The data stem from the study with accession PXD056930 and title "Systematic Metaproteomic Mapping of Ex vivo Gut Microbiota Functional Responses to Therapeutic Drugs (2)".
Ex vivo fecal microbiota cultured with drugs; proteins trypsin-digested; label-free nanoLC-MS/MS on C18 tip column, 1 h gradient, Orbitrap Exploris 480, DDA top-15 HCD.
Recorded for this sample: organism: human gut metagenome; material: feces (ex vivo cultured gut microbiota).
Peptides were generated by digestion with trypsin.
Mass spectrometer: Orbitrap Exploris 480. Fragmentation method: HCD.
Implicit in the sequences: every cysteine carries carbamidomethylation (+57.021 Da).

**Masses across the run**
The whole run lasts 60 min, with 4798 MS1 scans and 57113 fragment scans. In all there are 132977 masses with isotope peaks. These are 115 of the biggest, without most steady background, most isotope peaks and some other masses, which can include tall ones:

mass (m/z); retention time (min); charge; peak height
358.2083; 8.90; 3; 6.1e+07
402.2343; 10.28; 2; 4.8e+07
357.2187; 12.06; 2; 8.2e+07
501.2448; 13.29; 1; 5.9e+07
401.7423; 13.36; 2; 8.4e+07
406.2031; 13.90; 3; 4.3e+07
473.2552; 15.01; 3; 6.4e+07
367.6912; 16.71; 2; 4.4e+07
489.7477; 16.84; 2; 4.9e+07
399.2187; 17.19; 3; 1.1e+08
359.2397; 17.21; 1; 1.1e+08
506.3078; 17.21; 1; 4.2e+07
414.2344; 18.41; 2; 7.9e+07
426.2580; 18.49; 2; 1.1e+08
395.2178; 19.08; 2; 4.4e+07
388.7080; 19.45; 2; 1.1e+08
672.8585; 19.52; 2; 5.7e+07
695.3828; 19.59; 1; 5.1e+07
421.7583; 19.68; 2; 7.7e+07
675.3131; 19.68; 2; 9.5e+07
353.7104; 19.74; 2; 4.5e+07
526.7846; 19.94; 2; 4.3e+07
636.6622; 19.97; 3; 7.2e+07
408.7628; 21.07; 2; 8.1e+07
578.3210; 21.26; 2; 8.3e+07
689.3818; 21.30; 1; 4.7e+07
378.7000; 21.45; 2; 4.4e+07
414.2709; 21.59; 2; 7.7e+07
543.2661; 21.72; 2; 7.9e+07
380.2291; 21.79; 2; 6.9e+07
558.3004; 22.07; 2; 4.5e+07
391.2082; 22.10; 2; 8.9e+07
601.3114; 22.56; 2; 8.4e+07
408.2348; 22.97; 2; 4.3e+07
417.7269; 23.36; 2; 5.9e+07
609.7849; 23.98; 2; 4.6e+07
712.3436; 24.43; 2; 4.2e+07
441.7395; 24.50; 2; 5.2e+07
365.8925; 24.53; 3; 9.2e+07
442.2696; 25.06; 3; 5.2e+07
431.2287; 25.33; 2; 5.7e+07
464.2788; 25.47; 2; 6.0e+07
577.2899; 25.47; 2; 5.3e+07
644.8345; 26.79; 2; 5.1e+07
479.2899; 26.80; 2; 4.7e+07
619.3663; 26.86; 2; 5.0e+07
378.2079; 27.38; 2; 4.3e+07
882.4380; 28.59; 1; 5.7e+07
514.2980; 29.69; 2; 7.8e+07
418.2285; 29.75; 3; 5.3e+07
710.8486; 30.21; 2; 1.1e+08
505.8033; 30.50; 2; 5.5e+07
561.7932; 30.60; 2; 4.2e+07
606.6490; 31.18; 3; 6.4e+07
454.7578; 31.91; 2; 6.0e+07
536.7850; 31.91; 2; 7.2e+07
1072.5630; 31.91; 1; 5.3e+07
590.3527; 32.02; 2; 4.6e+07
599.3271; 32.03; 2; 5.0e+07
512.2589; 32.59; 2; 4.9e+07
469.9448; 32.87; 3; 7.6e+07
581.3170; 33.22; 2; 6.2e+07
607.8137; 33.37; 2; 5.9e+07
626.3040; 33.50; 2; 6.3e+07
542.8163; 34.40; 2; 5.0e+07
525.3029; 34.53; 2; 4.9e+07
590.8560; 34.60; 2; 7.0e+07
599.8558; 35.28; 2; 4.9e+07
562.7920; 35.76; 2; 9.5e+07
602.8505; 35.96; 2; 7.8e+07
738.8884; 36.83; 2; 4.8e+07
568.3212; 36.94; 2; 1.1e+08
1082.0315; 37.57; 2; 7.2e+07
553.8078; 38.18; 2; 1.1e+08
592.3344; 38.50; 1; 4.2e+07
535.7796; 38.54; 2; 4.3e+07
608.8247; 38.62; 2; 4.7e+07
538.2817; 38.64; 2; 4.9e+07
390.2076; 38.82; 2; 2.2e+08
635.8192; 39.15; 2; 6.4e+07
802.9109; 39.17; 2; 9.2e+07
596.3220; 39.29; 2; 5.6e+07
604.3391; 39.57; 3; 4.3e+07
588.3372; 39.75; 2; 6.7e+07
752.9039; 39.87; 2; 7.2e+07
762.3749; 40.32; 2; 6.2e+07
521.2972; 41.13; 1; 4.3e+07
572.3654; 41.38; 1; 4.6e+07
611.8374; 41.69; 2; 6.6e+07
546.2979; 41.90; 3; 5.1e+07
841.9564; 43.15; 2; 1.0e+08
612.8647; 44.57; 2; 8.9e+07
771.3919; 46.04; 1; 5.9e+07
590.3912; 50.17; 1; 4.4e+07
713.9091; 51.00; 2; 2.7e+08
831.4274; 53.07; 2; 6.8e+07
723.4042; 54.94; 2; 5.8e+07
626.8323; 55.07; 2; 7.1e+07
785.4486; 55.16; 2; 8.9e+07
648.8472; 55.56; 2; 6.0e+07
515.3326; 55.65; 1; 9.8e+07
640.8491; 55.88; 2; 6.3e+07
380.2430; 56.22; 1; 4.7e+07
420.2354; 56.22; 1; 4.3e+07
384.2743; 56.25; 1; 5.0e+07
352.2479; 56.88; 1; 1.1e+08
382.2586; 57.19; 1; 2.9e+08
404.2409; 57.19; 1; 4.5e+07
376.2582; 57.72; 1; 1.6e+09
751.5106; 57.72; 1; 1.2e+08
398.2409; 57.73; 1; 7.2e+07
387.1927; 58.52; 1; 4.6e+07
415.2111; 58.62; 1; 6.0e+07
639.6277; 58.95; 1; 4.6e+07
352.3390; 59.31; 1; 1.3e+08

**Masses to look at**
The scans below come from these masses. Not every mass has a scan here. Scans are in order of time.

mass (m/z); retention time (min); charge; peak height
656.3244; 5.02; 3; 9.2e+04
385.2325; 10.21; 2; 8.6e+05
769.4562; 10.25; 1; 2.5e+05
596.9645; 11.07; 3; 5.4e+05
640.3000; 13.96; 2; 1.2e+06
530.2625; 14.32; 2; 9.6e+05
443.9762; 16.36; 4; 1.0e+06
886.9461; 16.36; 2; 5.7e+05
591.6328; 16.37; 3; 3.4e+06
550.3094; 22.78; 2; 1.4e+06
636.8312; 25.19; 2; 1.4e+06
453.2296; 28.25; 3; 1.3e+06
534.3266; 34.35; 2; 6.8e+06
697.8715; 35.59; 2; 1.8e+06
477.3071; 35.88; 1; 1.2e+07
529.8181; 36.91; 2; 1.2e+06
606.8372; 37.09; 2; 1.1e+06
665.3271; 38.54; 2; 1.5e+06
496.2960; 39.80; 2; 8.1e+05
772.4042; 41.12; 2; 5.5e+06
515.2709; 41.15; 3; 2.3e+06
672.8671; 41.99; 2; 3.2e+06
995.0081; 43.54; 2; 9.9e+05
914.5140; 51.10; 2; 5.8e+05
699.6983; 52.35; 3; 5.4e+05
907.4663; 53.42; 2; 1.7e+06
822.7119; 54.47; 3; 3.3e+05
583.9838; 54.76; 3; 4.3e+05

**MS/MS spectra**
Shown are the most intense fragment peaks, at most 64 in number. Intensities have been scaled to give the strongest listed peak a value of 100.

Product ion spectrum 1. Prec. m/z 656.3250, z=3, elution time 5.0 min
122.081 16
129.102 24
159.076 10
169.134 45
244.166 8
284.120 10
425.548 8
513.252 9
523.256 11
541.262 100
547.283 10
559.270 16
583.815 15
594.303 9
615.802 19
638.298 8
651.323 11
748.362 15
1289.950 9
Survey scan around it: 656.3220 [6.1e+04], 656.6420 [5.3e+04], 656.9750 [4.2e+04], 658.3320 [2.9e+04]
Identified fragments: -
Top candidate: unassigned

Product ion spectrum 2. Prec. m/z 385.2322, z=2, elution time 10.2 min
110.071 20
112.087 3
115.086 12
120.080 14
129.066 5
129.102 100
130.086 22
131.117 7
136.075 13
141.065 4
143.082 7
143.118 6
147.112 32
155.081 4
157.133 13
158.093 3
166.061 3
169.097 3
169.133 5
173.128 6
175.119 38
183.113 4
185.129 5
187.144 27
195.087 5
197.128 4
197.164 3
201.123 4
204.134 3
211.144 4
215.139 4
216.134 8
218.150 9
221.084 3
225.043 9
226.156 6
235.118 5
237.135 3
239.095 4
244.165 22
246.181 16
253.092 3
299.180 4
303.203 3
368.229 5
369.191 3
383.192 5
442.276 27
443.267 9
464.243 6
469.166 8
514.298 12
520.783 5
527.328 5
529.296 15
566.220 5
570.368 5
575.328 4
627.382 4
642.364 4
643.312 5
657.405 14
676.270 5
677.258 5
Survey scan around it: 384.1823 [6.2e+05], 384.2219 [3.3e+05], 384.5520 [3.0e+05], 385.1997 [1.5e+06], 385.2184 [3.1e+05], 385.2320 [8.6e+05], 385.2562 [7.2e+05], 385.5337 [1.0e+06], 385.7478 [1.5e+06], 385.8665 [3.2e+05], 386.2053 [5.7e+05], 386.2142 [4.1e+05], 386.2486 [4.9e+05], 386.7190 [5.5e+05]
Identified fragments:
ion	m/z
y1-H2O	129.102
y1	147.112
y2	244.165
y1-NH3	130.086
a2	115.086
y6	514.298
b2	143.082
y2-H2O	226.156
y7	627.382
Top candidate: AAIAAGAPK [98%]

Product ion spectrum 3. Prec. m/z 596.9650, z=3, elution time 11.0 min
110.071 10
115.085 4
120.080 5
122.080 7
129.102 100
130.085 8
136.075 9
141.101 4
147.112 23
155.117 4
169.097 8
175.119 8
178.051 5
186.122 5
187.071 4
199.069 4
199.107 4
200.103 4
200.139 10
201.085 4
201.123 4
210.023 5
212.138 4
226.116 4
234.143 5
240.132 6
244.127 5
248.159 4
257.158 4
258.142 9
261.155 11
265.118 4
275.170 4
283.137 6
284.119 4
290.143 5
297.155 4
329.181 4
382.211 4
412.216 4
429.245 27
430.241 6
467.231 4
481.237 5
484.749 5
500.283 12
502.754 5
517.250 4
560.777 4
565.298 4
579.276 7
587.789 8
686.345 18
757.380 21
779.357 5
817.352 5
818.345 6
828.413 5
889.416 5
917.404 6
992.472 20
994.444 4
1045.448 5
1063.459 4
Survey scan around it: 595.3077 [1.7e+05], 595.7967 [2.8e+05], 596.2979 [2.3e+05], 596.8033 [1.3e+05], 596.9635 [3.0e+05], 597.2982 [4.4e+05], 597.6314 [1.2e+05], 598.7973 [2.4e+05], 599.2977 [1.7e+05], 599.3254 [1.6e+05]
Identified fragments:
ion	m/z
y1-H2O	129.102
y4	429.245
y1	147.112
y8	757.380
y7	686.345
y5	500.283
y2	261.155
b2	200.139
y1-NH3	130.085
int APA	240.132
b8^2+	481.237
y9	828.413
y2-NH3	244.127
b3	329.181
int AAG	200.103
y4-NH3	412.216
Top candidate: KAEKIDM(ox)EAAGEAPANK [99%]

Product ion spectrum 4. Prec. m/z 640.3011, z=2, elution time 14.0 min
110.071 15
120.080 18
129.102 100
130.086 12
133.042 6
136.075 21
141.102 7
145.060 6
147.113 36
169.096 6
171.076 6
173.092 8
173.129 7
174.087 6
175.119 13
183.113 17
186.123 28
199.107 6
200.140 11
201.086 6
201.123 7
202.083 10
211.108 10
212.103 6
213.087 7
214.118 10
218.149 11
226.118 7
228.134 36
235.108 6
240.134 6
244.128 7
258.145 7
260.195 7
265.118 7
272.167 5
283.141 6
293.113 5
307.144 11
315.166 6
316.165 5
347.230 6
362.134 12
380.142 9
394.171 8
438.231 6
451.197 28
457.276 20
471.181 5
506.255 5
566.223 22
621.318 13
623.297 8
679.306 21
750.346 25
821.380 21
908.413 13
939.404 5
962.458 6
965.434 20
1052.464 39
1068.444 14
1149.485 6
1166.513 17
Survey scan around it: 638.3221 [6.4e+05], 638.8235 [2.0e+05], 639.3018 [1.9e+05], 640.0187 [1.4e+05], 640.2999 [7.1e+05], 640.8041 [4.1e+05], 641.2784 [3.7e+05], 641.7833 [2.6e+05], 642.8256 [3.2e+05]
Identified fragments:
ion	m/z
y1-H2O	129.102
y11	1052.464
b2	228.134
y1	147.113
y4	451.197
y7	750.346
y5	566.223
y6	679.306
y8	821.380
y10	965.434
y12	1166.513
y9	908.413
y1-NH3	130.086
y2	307.144
a2	200.140
b2-NH3	211.108
int NS	202.083
y3	394.171
int NS-CO	174.087
b3	315.166
int SG	145.060
y12-NH3	1149.485
C(cam) immonium	133.042
Top candidate: INSGSAALDGSCK [99%]

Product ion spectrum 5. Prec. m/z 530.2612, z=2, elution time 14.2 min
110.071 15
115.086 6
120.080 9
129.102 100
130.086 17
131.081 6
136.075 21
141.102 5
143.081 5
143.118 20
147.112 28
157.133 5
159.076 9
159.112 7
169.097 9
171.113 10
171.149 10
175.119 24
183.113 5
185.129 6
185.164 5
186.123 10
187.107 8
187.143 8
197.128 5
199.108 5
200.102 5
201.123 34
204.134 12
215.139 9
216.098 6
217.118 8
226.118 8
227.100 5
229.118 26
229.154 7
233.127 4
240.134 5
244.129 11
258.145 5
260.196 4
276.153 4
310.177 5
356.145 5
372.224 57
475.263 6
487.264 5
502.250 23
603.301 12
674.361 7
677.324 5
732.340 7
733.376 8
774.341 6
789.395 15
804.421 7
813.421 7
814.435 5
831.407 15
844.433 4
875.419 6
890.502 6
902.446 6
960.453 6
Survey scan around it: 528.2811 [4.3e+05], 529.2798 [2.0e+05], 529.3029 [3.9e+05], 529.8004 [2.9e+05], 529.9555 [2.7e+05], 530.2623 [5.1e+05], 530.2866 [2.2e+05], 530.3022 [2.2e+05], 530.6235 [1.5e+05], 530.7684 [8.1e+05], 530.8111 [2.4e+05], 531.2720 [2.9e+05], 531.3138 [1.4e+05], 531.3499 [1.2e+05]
Identified fragments: -
Top candidate: none found

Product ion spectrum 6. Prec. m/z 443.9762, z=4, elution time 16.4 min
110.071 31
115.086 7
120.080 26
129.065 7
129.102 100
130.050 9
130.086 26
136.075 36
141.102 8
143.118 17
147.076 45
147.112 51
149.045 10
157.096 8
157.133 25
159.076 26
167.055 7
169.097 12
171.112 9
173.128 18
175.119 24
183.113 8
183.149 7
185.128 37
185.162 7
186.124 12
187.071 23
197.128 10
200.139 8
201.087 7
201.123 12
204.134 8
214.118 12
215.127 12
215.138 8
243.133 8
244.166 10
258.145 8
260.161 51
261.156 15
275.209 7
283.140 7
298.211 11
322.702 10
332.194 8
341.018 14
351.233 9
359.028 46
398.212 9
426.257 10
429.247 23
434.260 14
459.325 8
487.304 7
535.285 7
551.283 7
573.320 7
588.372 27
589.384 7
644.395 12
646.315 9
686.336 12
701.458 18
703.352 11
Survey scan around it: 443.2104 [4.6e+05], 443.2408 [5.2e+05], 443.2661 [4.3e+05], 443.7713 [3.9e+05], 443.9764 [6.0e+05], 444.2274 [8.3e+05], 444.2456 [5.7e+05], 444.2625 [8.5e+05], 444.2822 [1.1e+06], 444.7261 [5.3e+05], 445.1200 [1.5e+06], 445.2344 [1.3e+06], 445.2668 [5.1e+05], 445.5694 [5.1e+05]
Relative to scan 3, this peptide measures about 16.00 Da lighter. Shared peaks include scan 3's b2, y1, y2 and y4.
Identified fragments:
ion	m/z
y1-H2O	129.102
y1	147.112
y1-NH3	130.086
y4	429.247
y2	261.156
y4^2+	215.127
y3	332.194
b2-NH3	183.113
b2	200.139
Top candidate: KAEKIDMEAAGEAPANK [90%]

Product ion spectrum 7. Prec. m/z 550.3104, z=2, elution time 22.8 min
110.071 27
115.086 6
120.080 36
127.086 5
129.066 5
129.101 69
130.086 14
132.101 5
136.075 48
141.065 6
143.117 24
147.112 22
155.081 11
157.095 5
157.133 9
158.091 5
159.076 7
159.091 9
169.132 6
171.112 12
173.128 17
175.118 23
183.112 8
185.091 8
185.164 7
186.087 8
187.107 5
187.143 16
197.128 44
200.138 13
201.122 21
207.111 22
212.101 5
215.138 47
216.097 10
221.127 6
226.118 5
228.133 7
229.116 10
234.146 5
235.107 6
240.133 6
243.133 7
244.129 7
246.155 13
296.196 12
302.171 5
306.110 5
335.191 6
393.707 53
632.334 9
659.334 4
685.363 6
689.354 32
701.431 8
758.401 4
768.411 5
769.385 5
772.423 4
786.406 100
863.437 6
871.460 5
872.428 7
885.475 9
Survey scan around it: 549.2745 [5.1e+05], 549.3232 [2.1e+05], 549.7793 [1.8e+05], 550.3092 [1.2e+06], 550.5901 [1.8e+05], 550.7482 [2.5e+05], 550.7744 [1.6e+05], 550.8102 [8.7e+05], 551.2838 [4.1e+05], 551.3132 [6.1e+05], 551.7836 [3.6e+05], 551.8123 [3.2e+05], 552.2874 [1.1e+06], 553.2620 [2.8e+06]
Identified fragments:
ion	m/z
y8	786.406
y8^2+	393.707
b2	215.138
b2-H2O	197.128
y7	689.354
y1	175.118
a2	187.143
y2	246.155
b3-H2O	296.196
int GGT	216.097
y6	632.334
y9	885.475
int PGG	212.101
y8-NH3	769.385
y1-NH3	158.091
Top candidate: LTVPGGTVEAR [95%]

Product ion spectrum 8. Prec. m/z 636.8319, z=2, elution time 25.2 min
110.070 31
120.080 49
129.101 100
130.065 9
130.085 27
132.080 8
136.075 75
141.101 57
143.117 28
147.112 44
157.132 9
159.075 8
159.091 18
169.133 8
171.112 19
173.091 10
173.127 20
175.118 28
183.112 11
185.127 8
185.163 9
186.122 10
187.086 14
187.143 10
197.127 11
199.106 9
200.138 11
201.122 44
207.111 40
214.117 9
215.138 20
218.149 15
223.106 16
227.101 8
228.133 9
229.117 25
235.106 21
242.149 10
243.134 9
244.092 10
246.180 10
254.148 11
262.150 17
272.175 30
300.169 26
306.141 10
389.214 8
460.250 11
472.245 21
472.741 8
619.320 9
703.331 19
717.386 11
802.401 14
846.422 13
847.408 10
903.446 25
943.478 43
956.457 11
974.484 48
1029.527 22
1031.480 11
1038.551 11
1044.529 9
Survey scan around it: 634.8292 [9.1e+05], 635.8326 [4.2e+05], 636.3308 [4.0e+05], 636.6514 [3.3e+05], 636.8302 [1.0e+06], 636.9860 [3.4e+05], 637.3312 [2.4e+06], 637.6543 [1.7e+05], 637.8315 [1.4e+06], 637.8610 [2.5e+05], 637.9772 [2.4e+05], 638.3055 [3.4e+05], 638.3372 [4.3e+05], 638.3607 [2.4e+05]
Identified fragments:
ion	m/z
y1-H2O	129.101
F immonium	120.080
y1	147.112
y2-NH3	201.122
a2	207.111
H immonium	110.070
y1-NH3	130.085
b2	235.106
y2	218.149
y10	1038.551
y2-H2O	200.138
b3	306.141
int GVA	228.133
Top candidate: SFADEHVIGVAK [60%]

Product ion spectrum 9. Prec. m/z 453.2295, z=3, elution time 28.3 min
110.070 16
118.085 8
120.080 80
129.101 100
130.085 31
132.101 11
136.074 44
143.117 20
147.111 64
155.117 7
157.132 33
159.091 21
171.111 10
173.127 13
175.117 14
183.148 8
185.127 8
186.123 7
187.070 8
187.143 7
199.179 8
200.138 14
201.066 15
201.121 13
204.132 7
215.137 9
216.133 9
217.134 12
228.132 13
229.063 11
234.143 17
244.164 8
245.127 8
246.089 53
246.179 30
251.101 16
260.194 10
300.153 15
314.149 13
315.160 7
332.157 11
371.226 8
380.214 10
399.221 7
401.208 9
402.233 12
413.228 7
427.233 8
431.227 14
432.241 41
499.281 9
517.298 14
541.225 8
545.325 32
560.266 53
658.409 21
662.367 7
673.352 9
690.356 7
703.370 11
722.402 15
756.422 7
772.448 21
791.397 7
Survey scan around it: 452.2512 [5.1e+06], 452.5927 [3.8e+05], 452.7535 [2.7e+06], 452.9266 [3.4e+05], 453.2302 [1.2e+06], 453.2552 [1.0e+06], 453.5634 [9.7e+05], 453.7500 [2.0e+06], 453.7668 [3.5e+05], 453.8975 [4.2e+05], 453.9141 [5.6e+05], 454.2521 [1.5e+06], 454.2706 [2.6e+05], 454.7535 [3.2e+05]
Identified fragments:
ion	m/z
y1-H2O	129.101
y1	147.111
y1-NH3	130.085
W immonium	159.091
y4	517.298
b2	200.138
y5	703.370
y2	260.194
y4-H2O	499.281
y3-NH3	371.226
b5-NH3	541.225
Top candidate: KAEDNPWEQLK [99%]

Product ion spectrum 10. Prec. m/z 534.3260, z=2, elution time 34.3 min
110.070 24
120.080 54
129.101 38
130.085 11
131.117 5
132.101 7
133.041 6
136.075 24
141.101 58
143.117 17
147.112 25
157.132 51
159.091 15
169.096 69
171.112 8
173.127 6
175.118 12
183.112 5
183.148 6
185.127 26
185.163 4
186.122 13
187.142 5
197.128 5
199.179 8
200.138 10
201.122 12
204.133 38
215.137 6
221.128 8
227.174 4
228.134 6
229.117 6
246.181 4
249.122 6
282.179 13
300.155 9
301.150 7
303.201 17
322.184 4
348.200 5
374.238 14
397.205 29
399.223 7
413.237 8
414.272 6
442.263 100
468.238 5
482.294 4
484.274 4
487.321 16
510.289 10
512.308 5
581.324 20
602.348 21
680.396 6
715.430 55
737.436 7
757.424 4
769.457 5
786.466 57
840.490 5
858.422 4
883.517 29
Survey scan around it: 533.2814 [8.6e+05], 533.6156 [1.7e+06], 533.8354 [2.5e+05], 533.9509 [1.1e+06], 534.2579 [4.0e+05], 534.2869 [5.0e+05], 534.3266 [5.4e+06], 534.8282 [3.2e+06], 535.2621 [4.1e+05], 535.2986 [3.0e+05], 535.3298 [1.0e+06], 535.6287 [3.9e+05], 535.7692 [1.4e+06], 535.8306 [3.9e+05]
Identified fragments:
ion	m/z
y9^2+	442.263
int AP	169.096
int AP-CO	141.101
y8	786.466
y7	715.430
a2	157.132
y1-H2O	129.101
y2	204.133
y9	883.517
int PALD	397.205
b2	185.127
y1	147.112
y6	602.348
b6	581.324
int AV-CO	143.117
y3	303.201
y5	487.321
y4	374.238
b3	282.179
y2-H2O	186.122
int LD-CO	201.122
y1-NH3	130.085
int PALDI	510.289
int ALD	300.155
int ALDI	413.237
int AV	171.112
int DIAV	399.223
int AVG	228.134
int LD	229.117
Top candidate: IAPALDIAVGK [99%]

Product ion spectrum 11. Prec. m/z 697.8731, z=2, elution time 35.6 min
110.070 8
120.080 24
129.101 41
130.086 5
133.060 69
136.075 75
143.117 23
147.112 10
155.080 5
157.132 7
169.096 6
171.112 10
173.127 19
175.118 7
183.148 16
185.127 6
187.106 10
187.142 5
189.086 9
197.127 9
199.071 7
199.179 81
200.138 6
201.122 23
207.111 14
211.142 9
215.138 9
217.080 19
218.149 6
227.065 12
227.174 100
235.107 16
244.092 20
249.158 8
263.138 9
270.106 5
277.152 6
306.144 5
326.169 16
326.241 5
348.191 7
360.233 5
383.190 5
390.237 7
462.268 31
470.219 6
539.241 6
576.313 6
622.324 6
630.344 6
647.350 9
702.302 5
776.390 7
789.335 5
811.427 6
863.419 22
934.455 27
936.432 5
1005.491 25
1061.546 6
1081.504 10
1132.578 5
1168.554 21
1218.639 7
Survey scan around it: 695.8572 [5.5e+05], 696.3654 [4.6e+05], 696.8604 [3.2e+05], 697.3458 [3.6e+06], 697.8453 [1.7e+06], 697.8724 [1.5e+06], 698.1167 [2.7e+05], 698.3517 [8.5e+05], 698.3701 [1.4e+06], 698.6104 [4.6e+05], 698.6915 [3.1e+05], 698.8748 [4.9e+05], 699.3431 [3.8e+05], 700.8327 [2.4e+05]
Identified fragments:
ion	m/z
b2	227.174
a2	199.179
Y immonium	136.075
y1-H2O	129.101
y4	462.268
y9	934.455
y10	1005.491
F immonium	120.080
y2-NH3	201.122
y8	863.419
y11	1168.554
int SE	217.080
int YA	235.107
int YA-CO	207.111
y1	147.112
int SE-CO	189.086
y6	647.350
int LY-CO	249.158
y7	776.390
b3	390.237
int SE-H2O	199.071
y3-NH3	348.191
y5	576.313
y2	218.149
int LY	277.152
y2-H2O	200.138
int YAA	306.144
y1-NH3	130.086
Top candidate: ILYAASEANPFAK [99%]

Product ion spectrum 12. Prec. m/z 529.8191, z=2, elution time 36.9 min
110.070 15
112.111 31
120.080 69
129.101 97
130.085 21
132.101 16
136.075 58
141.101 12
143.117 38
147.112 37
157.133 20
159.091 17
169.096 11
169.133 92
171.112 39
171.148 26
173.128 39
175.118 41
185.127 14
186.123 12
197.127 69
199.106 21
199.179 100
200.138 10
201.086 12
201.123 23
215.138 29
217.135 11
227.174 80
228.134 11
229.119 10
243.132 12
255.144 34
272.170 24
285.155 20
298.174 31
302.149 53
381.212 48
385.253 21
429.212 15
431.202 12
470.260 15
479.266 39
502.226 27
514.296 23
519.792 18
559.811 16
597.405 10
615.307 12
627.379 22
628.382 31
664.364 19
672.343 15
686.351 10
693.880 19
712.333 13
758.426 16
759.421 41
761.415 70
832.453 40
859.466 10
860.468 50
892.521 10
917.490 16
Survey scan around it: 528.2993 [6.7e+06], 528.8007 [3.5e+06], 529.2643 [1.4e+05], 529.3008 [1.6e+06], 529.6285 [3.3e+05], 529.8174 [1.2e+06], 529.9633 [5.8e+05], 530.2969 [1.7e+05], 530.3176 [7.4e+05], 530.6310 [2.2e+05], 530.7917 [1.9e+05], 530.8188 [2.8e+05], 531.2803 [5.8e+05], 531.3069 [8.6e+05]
Identified fragments:
ion	m/z
a2	199.179
y1-H2O	129.101
b2	227.174
y7	761.415
F immonium	120.080
int PGF	302.149
y7^2+	381.212
y8	832.453
y1	147.112
int PGFEA	502.226
y1-NH3	130.085
y6	664.364
int PGFEAI	615.307
Top candidate: LLAPGFEAIK [90%]

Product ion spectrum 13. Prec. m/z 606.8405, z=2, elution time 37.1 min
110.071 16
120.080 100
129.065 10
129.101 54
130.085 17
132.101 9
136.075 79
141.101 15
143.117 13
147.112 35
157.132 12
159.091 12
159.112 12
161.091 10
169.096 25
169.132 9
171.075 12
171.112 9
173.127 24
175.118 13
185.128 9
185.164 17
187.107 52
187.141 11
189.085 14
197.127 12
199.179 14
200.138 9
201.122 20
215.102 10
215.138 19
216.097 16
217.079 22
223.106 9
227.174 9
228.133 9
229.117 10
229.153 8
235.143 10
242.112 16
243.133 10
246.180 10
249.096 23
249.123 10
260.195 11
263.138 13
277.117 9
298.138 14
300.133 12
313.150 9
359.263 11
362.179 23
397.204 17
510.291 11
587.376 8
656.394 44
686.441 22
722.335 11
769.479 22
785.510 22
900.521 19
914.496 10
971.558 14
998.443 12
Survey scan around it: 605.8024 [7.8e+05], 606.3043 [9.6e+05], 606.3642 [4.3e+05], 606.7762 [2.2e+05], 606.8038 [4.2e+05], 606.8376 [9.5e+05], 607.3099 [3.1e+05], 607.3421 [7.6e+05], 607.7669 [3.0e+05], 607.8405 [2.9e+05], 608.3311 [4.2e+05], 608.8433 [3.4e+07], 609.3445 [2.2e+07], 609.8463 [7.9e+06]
Identified fragments:
ion	m/z
y1-H2O	129.101
y6	656.394
y1	147.112
y7	769.479
y8	900.521
y1-NH3	130.085
b3	242.112
y9	971.558
y2	260.195
y3	359.263
b4	313.150
Top candidate: SGPAMLPAEVLK [99%]

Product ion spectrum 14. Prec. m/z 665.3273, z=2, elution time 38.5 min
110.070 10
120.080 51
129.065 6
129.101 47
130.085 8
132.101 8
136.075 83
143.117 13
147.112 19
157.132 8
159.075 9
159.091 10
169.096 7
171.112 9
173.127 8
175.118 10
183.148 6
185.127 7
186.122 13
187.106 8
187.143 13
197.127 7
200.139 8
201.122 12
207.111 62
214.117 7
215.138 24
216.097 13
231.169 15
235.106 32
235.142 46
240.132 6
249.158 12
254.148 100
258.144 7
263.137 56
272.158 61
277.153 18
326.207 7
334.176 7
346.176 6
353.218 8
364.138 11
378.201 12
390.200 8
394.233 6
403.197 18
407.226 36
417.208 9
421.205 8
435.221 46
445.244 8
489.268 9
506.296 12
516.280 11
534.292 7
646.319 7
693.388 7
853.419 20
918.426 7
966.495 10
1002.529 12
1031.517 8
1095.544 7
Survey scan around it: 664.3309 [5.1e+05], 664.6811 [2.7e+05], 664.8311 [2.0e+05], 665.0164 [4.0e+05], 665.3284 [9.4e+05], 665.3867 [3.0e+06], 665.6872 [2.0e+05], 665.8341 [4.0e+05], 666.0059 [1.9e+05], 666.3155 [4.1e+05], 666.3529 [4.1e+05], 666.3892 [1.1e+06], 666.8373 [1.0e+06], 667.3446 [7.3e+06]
Identified fragments:
ion	m/z
Y immonium	136.075
a2	207.111
F immonium	120.080
y1-H2O	129.101
b2	235.106
y7	853.419
y1	147.112
y8	966.495
y1-NH3	130.085
int FEI	390.200
y9	1095.544
y6	693.388
Top candidate: SFEICAIQAYK [80%]

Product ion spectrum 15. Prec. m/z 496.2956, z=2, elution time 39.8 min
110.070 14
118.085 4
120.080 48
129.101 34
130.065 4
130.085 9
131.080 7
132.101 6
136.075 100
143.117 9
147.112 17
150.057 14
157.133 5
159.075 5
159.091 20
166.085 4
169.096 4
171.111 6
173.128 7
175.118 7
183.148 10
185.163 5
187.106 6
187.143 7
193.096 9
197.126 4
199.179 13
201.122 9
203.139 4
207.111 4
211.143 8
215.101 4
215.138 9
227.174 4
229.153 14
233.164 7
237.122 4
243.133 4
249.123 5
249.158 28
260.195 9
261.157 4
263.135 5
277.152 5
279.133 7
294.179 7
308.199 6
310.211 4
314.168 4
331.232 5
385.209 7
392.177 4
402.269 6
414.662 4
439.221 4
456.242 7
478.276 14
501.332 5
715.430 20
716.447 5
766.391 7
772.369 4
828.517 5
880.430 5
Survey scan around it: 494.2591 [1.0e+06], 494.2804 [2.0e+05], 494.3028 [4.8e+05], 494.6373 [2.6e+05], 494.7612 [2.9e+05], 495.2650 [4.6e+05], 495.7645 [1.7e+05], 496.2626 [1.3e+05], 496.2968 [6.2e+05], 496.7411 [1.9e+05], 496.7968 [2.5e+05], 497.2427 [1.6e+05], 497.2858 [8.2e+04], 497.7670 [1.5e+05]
Identified fragments:
ion	m/z
Y immonium	136.075
y1-H2O	129.101
a2	249.158
y7	715.430
y1	147.112
y1-NH3	130.085
y2	260.195
int DVVA	385.209
y4	402.269
y5	501.332
y3	331.232
b2	277.152
y8	828.517
b3	392.177
int DVV	314.168
Top candidate: YLDVVAALK [99%]

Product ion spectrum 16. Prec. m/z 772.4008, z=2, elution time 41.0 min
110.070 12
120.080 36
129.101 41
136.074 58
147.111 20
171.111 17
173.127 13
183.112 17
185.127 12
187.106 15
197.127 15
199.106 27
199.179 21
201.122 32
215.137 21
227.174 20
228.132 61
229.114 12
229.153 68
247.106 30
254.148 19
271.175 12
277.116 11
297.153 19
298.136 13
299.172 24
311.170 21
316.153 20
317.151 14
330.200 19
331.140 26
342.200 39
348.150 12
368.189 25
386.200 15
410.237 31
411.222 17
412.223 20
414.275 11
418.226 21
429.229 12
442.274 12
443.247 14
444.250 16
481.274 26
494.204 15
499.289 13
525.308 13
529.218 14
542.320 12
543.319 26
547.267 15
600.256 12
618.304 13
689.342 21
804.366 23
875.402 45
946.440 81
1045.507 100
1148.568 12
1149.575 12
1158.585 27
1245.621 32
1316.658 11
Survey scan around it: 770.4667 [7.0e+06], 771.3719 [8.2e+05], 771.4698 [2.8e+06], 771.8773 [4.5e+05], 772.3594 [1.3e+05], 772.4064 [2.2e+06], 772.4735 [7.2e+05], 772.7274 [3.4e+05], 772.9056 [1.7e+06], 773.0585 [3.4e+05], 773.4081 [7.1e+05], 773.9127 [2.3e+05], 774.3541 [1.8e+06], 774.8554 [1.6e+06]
Identified fragments:
ion	m/z
y11	1045.507
y10	946.440
b3	228.132
y9	875.402
y1-H2O	129.101
y13	1245.621
y12	1158.585
b6-H2O	481.274
b5-H2O	368.189
b4	299.172
y8	804.366
y4	418.226
y7	689.342
y1	147.111
y5	547.267
b5	386.200
y6	618.304
a4	271.175
y14	1316.658
Top candidate: AGVASIVAADAAEAAEK [99%]

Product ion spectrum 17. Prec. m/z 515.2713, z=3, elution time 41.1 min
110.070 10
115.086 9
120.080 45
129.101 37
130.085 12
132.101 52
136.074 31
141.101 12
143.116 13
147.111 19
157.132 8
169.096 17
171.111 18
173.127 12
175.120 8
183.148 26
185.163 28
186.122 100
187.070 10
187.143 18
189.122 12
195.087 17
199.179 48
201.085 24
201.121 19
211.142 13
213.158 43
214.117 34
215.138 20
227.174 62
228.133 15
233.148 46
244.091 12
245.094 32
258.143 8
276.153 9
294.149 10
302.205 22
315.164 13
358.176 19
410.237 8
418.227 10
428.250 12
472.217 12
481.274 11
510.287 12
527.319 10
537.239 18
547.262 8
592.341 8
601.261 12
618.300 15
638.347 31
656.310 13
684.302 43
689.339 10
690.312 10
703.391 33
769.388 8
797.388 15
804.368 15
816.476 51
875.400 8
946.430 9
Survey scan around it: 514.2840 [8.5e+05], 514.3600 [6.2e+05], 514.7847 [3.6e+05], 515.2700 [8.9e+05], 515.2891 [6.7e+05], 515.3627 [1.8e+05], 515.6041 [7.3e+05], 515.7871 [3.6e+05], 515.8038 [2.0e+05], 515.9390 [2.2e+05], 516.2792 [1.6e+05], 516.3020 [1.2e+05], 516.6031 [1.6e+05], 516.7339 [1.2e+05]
The same neutral mass as scan 16, in a different charge state and at about the same time. Shared peaks include scan 16's y1, y4, y5, y6, y7, y8, y9 and y10.
Identified fragments:
ion	m/z
y1-H2O	129.101
y1	147.111
b3	228.133
y6	618.300
y8	804.368
y1-NH3	130.085
b6-H2O	481.274
y7	689.339
y4	418.227
y10	946.430
y2	276.153
y9	875.400
y5	547.262
y2-H2O	258.143
Top candidate: AGVASIVAADAAEAAEK [90%]

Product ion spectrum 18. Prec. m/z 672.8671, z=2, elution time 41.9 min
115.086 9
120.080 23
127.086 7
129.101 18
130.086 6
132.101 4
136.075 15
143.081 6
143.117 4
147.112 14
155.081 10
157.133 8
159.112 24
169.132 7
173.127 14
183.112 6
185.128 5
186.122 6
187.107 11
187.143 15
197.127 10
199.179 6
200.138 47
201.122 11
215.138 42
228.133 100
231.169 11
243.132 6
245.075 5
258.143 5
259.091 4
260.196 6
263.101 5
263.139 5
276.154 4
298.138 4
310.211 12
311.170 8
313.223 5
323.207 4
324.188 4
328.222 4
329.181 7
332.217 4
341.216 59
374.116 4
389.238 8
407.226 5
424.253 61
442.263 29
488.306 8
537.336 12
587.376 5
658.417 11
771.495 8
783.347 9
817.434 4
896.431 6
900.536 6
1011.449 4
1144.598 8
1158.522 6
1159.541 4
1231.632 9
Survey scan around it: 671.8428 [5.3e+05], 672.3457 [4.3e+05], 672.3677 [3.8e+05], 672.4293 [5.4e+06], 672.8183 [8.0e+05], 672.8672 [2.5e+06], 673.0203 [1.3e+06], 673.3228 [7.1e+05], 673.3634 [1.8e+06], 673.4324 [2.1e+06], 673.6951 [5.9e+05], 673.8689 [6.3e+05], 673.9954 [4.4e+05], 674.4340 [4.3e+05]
Identified fragments:
ion	m/z
y8-NH3^2+	442.263
y1-H2O	129.101
a2	173.127
y1	147.112
b2	201.122
y6	658.417
y11	1231.632
y7	771.495
y4	488.306
y10	1144.598
y3	389.238
y1-NH3	130.086
y8	900.536
b2-H2O	183.112
y5	587.376
y2-H2O	258.143
b3-H2O	298.138
y2	276.154
Top candidate: LSDEEIAVVLEK [99%]

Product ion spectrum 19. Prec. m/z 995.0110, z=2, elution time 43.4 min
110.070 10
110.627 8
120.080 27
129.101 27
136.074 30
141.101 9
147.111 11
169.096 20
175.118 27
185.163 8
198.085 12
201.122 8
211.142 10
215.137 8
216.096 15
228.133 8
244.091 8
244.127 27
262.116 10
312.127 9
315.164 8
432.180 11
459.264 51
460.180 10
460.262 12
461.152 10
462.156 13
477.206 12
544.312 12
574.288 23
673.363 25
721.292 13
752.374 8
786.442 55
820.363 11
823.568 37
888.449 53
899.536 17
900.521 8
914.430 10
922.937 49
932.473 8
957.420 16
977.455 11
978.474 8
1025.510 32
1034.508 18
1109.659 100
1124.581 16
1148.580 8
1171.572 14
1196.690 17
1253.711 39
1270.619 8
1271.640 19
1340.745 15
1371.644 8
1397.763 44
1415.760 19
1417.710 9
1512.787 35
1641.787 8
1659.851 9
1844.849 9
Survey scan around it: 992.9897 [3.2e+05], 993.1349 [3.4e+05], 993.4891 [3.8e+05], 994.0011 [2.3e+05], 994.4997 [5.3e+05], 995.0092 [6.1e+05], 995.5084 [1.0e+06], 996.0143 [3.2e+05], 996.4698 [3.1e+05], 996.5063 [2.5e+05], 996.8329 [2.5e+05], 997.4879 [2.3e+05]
Identified fragments:
ion	m/z
y10	1109.659
y7	786.442
y4	459.264
y14	1397.763
y12	1253.711
y15	1512.787
F immonium	120.080
y1	175.118
y6	673.363
y5	574.288
y11	1196.690
y13	1340.745
b3	216.096
b3-H2O	198.085
b5	477.206
int PL	211.142
b5-NH3	460.180
int NF	262.116
y16	1659.851
b4-H2O	312.127
int QV	228.133
Top candidate: GGTNFDGSGSPLILVDGQVR [99%]

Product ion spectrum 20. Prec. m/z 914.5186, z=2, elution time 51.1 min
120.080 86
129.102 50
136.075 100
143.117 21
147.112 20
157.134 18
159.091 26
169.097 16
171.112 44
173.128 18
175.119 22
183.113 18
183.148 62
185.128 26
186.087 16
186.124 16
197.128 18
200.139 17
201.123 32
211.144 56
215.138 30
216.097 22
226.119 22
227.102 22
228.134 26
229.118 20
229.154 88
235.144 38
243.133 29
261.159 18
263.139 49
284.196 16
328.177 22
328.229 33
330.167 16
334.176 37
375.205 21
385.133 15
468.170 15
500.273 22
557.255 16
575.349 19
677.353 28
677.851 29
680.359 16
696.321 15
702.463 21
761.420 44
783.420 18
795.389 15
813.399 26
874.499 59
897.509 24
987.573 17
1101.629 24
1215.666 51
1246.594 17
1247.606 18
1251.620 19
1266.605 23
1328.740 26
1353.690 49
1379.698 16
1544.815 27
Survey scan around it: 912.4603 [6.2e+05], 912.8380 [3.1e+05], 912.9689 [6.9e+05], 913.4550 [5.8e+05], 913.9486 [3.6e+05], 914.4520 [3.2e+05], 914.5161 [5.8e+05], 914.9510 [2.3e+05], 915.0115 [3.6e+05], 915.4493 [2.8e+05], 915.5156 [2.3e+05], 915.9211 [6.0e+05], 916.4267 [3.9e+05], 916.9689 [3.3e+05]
Identified fragments: -
Top candidate: no confident match

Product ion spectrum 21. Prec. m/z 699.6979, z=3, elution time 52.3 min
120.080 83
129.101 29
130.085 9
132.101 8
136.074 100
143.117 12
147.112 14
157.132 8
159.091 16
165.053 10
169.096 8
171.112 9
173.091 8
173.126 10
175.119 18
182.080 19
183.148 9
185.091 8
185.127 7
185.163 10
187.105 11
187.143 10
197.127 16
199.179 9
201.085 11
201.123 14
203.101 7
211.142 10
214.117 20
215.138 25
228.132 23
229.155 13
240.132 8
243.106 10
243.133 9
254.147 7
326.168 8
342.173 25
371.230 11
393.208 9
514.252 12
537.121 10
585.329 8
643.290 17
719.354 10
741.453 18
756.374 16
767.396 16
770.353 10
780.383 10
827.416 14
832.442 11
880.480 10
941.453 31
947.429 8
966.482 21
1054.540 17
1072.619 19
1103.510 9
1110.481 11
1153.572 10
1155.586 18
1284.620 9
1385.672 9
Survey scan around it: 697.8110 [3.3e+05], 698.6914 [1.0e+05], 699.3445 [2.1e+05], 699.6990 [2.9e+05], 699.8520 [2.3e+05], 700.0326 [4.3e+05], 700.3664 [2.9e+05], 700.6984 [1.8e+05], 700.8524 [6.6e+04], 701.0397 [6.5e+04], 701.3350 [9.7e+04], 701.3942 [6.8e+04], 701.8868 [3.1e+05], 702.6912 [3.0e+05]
Identified fragments:
ion	m/z
y8	941.453
b3	342.173
b2	214.117
y10	1155.586
y1	175.119
y5	643.290
y9	1054.540
y6	756.374
y7	827.416
y4	514.252
y11	1284.620
y12	1385.672
Top candidate: VNQIGSLTETLNAIEMAHR [99%]

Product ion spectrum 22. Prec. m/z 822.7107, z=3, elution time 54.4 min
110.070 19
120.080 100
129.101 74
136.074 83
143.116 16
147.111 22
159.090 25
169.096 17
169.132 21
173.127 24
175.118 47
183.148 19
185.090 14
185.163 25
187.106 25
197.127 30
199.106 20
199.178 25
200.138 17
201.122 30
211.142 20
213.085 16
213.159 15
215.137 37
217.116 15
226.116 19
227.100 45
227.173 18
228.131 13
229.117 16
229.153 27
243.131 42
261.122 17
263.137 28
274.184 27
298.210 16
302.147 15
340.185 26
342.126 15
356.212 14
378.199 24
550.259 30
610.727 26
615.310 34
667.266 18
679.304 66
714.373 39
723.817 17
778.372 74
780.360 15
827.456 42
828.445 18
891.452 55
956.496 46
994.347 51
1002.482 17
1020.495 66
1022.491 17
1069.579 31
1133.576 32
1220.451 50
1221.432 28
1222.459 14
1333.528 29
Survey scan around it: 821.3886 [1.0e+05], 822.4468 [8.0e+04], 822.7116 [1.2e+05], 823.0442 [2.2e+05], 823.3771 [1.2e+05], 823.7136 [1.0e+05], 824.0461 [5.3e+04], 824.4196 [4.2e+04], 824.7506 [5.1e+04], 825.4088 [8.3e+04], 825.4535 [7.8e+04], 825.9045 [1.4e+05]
Identified fragments: -
Top candidate: not identified

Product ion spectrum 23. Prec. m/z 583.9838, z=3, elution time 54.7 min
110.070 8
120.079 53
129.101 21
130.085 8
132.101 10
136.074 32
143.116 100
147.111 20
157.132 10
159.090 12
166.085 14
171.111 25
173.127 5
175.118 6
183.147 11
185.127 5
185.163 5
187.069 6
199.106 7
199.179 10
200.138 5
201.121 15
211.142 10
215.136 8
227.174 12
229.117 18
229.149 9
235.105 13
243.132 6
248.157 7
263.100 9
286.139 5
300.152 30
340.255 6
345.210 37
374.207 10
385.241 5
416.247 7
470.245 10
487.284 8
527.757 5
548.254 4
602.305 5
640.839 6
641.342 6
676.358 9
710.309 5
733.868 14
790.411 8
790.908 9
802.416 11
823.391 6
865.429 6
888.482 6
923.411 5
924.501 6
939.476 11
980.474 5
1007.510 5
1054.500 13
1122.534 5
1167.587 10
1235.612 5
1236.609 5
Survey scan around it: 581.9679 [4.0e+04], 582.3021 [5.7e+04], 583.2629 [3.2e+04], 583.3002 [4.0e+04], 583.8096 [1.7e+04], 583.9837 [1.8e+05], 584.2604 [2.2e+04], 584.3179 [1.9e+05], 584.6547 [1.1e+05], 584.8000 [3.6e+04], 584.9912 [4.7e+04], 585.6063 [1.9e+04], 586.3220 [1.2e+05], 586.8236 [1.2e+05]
Identified fragments:
ion	m/z
a2	143.116
y3	345.210
int IDA	300.152
b2	171.111
y1-H2O	129.101
y1	147.111
y14^2+	733.868
y10	1054.500
y9-H2O	939.476
y11	1167.587
y9-H2O^2+	470.245
y13^2+	676.358
y15^2+ M+1	790.908
y15^2+	790.411
y1-NH3	130.085
y2	248.157
y12^2+ M+1	641.342
y12^2+	640.839
int GDI	286.139
y10^2+	527.757
Top candidate: GIIDAILN(-nh3)GDINNVPTK [35%]; GIIDAILNGDIN(-nh3)NVPTK [15%]; GIIDAILNGDINN(-nh3)VPTK [15%]
The peaks do not settle the modification site.

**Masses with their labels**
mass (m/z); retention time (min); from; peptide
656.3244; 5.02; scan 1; unknown
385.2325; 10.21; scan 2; AAIAAGAPK
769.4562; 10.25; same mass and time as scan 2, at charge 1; AAIAAGAPK
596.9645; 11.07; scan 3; KAEKIDM(ox)EAAGEAPANK
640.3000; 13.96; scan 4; INSGSAALDGSCK
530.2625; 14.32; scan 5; unknown
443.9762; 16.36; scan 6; KAEKIDMEAAGEAPANK
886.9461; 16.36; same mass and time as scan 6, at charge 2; KAEKIDMEAAGEAPANK
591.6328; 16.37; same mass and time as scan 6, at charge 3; KAEKIDMEAAGEAPANK
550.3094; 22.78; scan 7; LTVPGGTVEAR
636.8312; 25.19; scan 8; SFADEHVIGVAK (uncertain)
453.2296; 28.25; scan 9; KAEDNPWEQLK
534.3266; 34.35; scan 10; IAPALDIAVGK
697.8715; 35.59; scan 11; ILYAASEANPFAK
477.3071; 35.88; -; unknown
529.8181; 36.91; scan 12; LLAPGFEAIK
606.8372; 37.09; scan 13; SGPAMLPAEVLK
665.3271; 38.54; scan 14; SFEICAIQAYK (uncertain)
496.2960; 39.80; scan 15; YLDVVAALK
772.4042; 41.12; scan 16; AGVASIVAADAAEAAEK
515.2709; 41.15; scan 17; AGVASIVAADAAEAAEK
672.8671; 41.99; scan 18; LSDEEIAVVLEK
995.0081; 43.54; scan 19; GGTNFDGSGSPLILVDGQVR
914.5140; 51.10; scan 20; unknown
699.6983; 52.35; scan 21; VNQIGSLTETLNAIEMAHR
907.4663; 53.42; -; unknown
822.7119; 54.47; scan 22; unknown
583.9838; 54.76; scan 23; GIIDAILN(-nh3)GDINNVPTK (only a guess)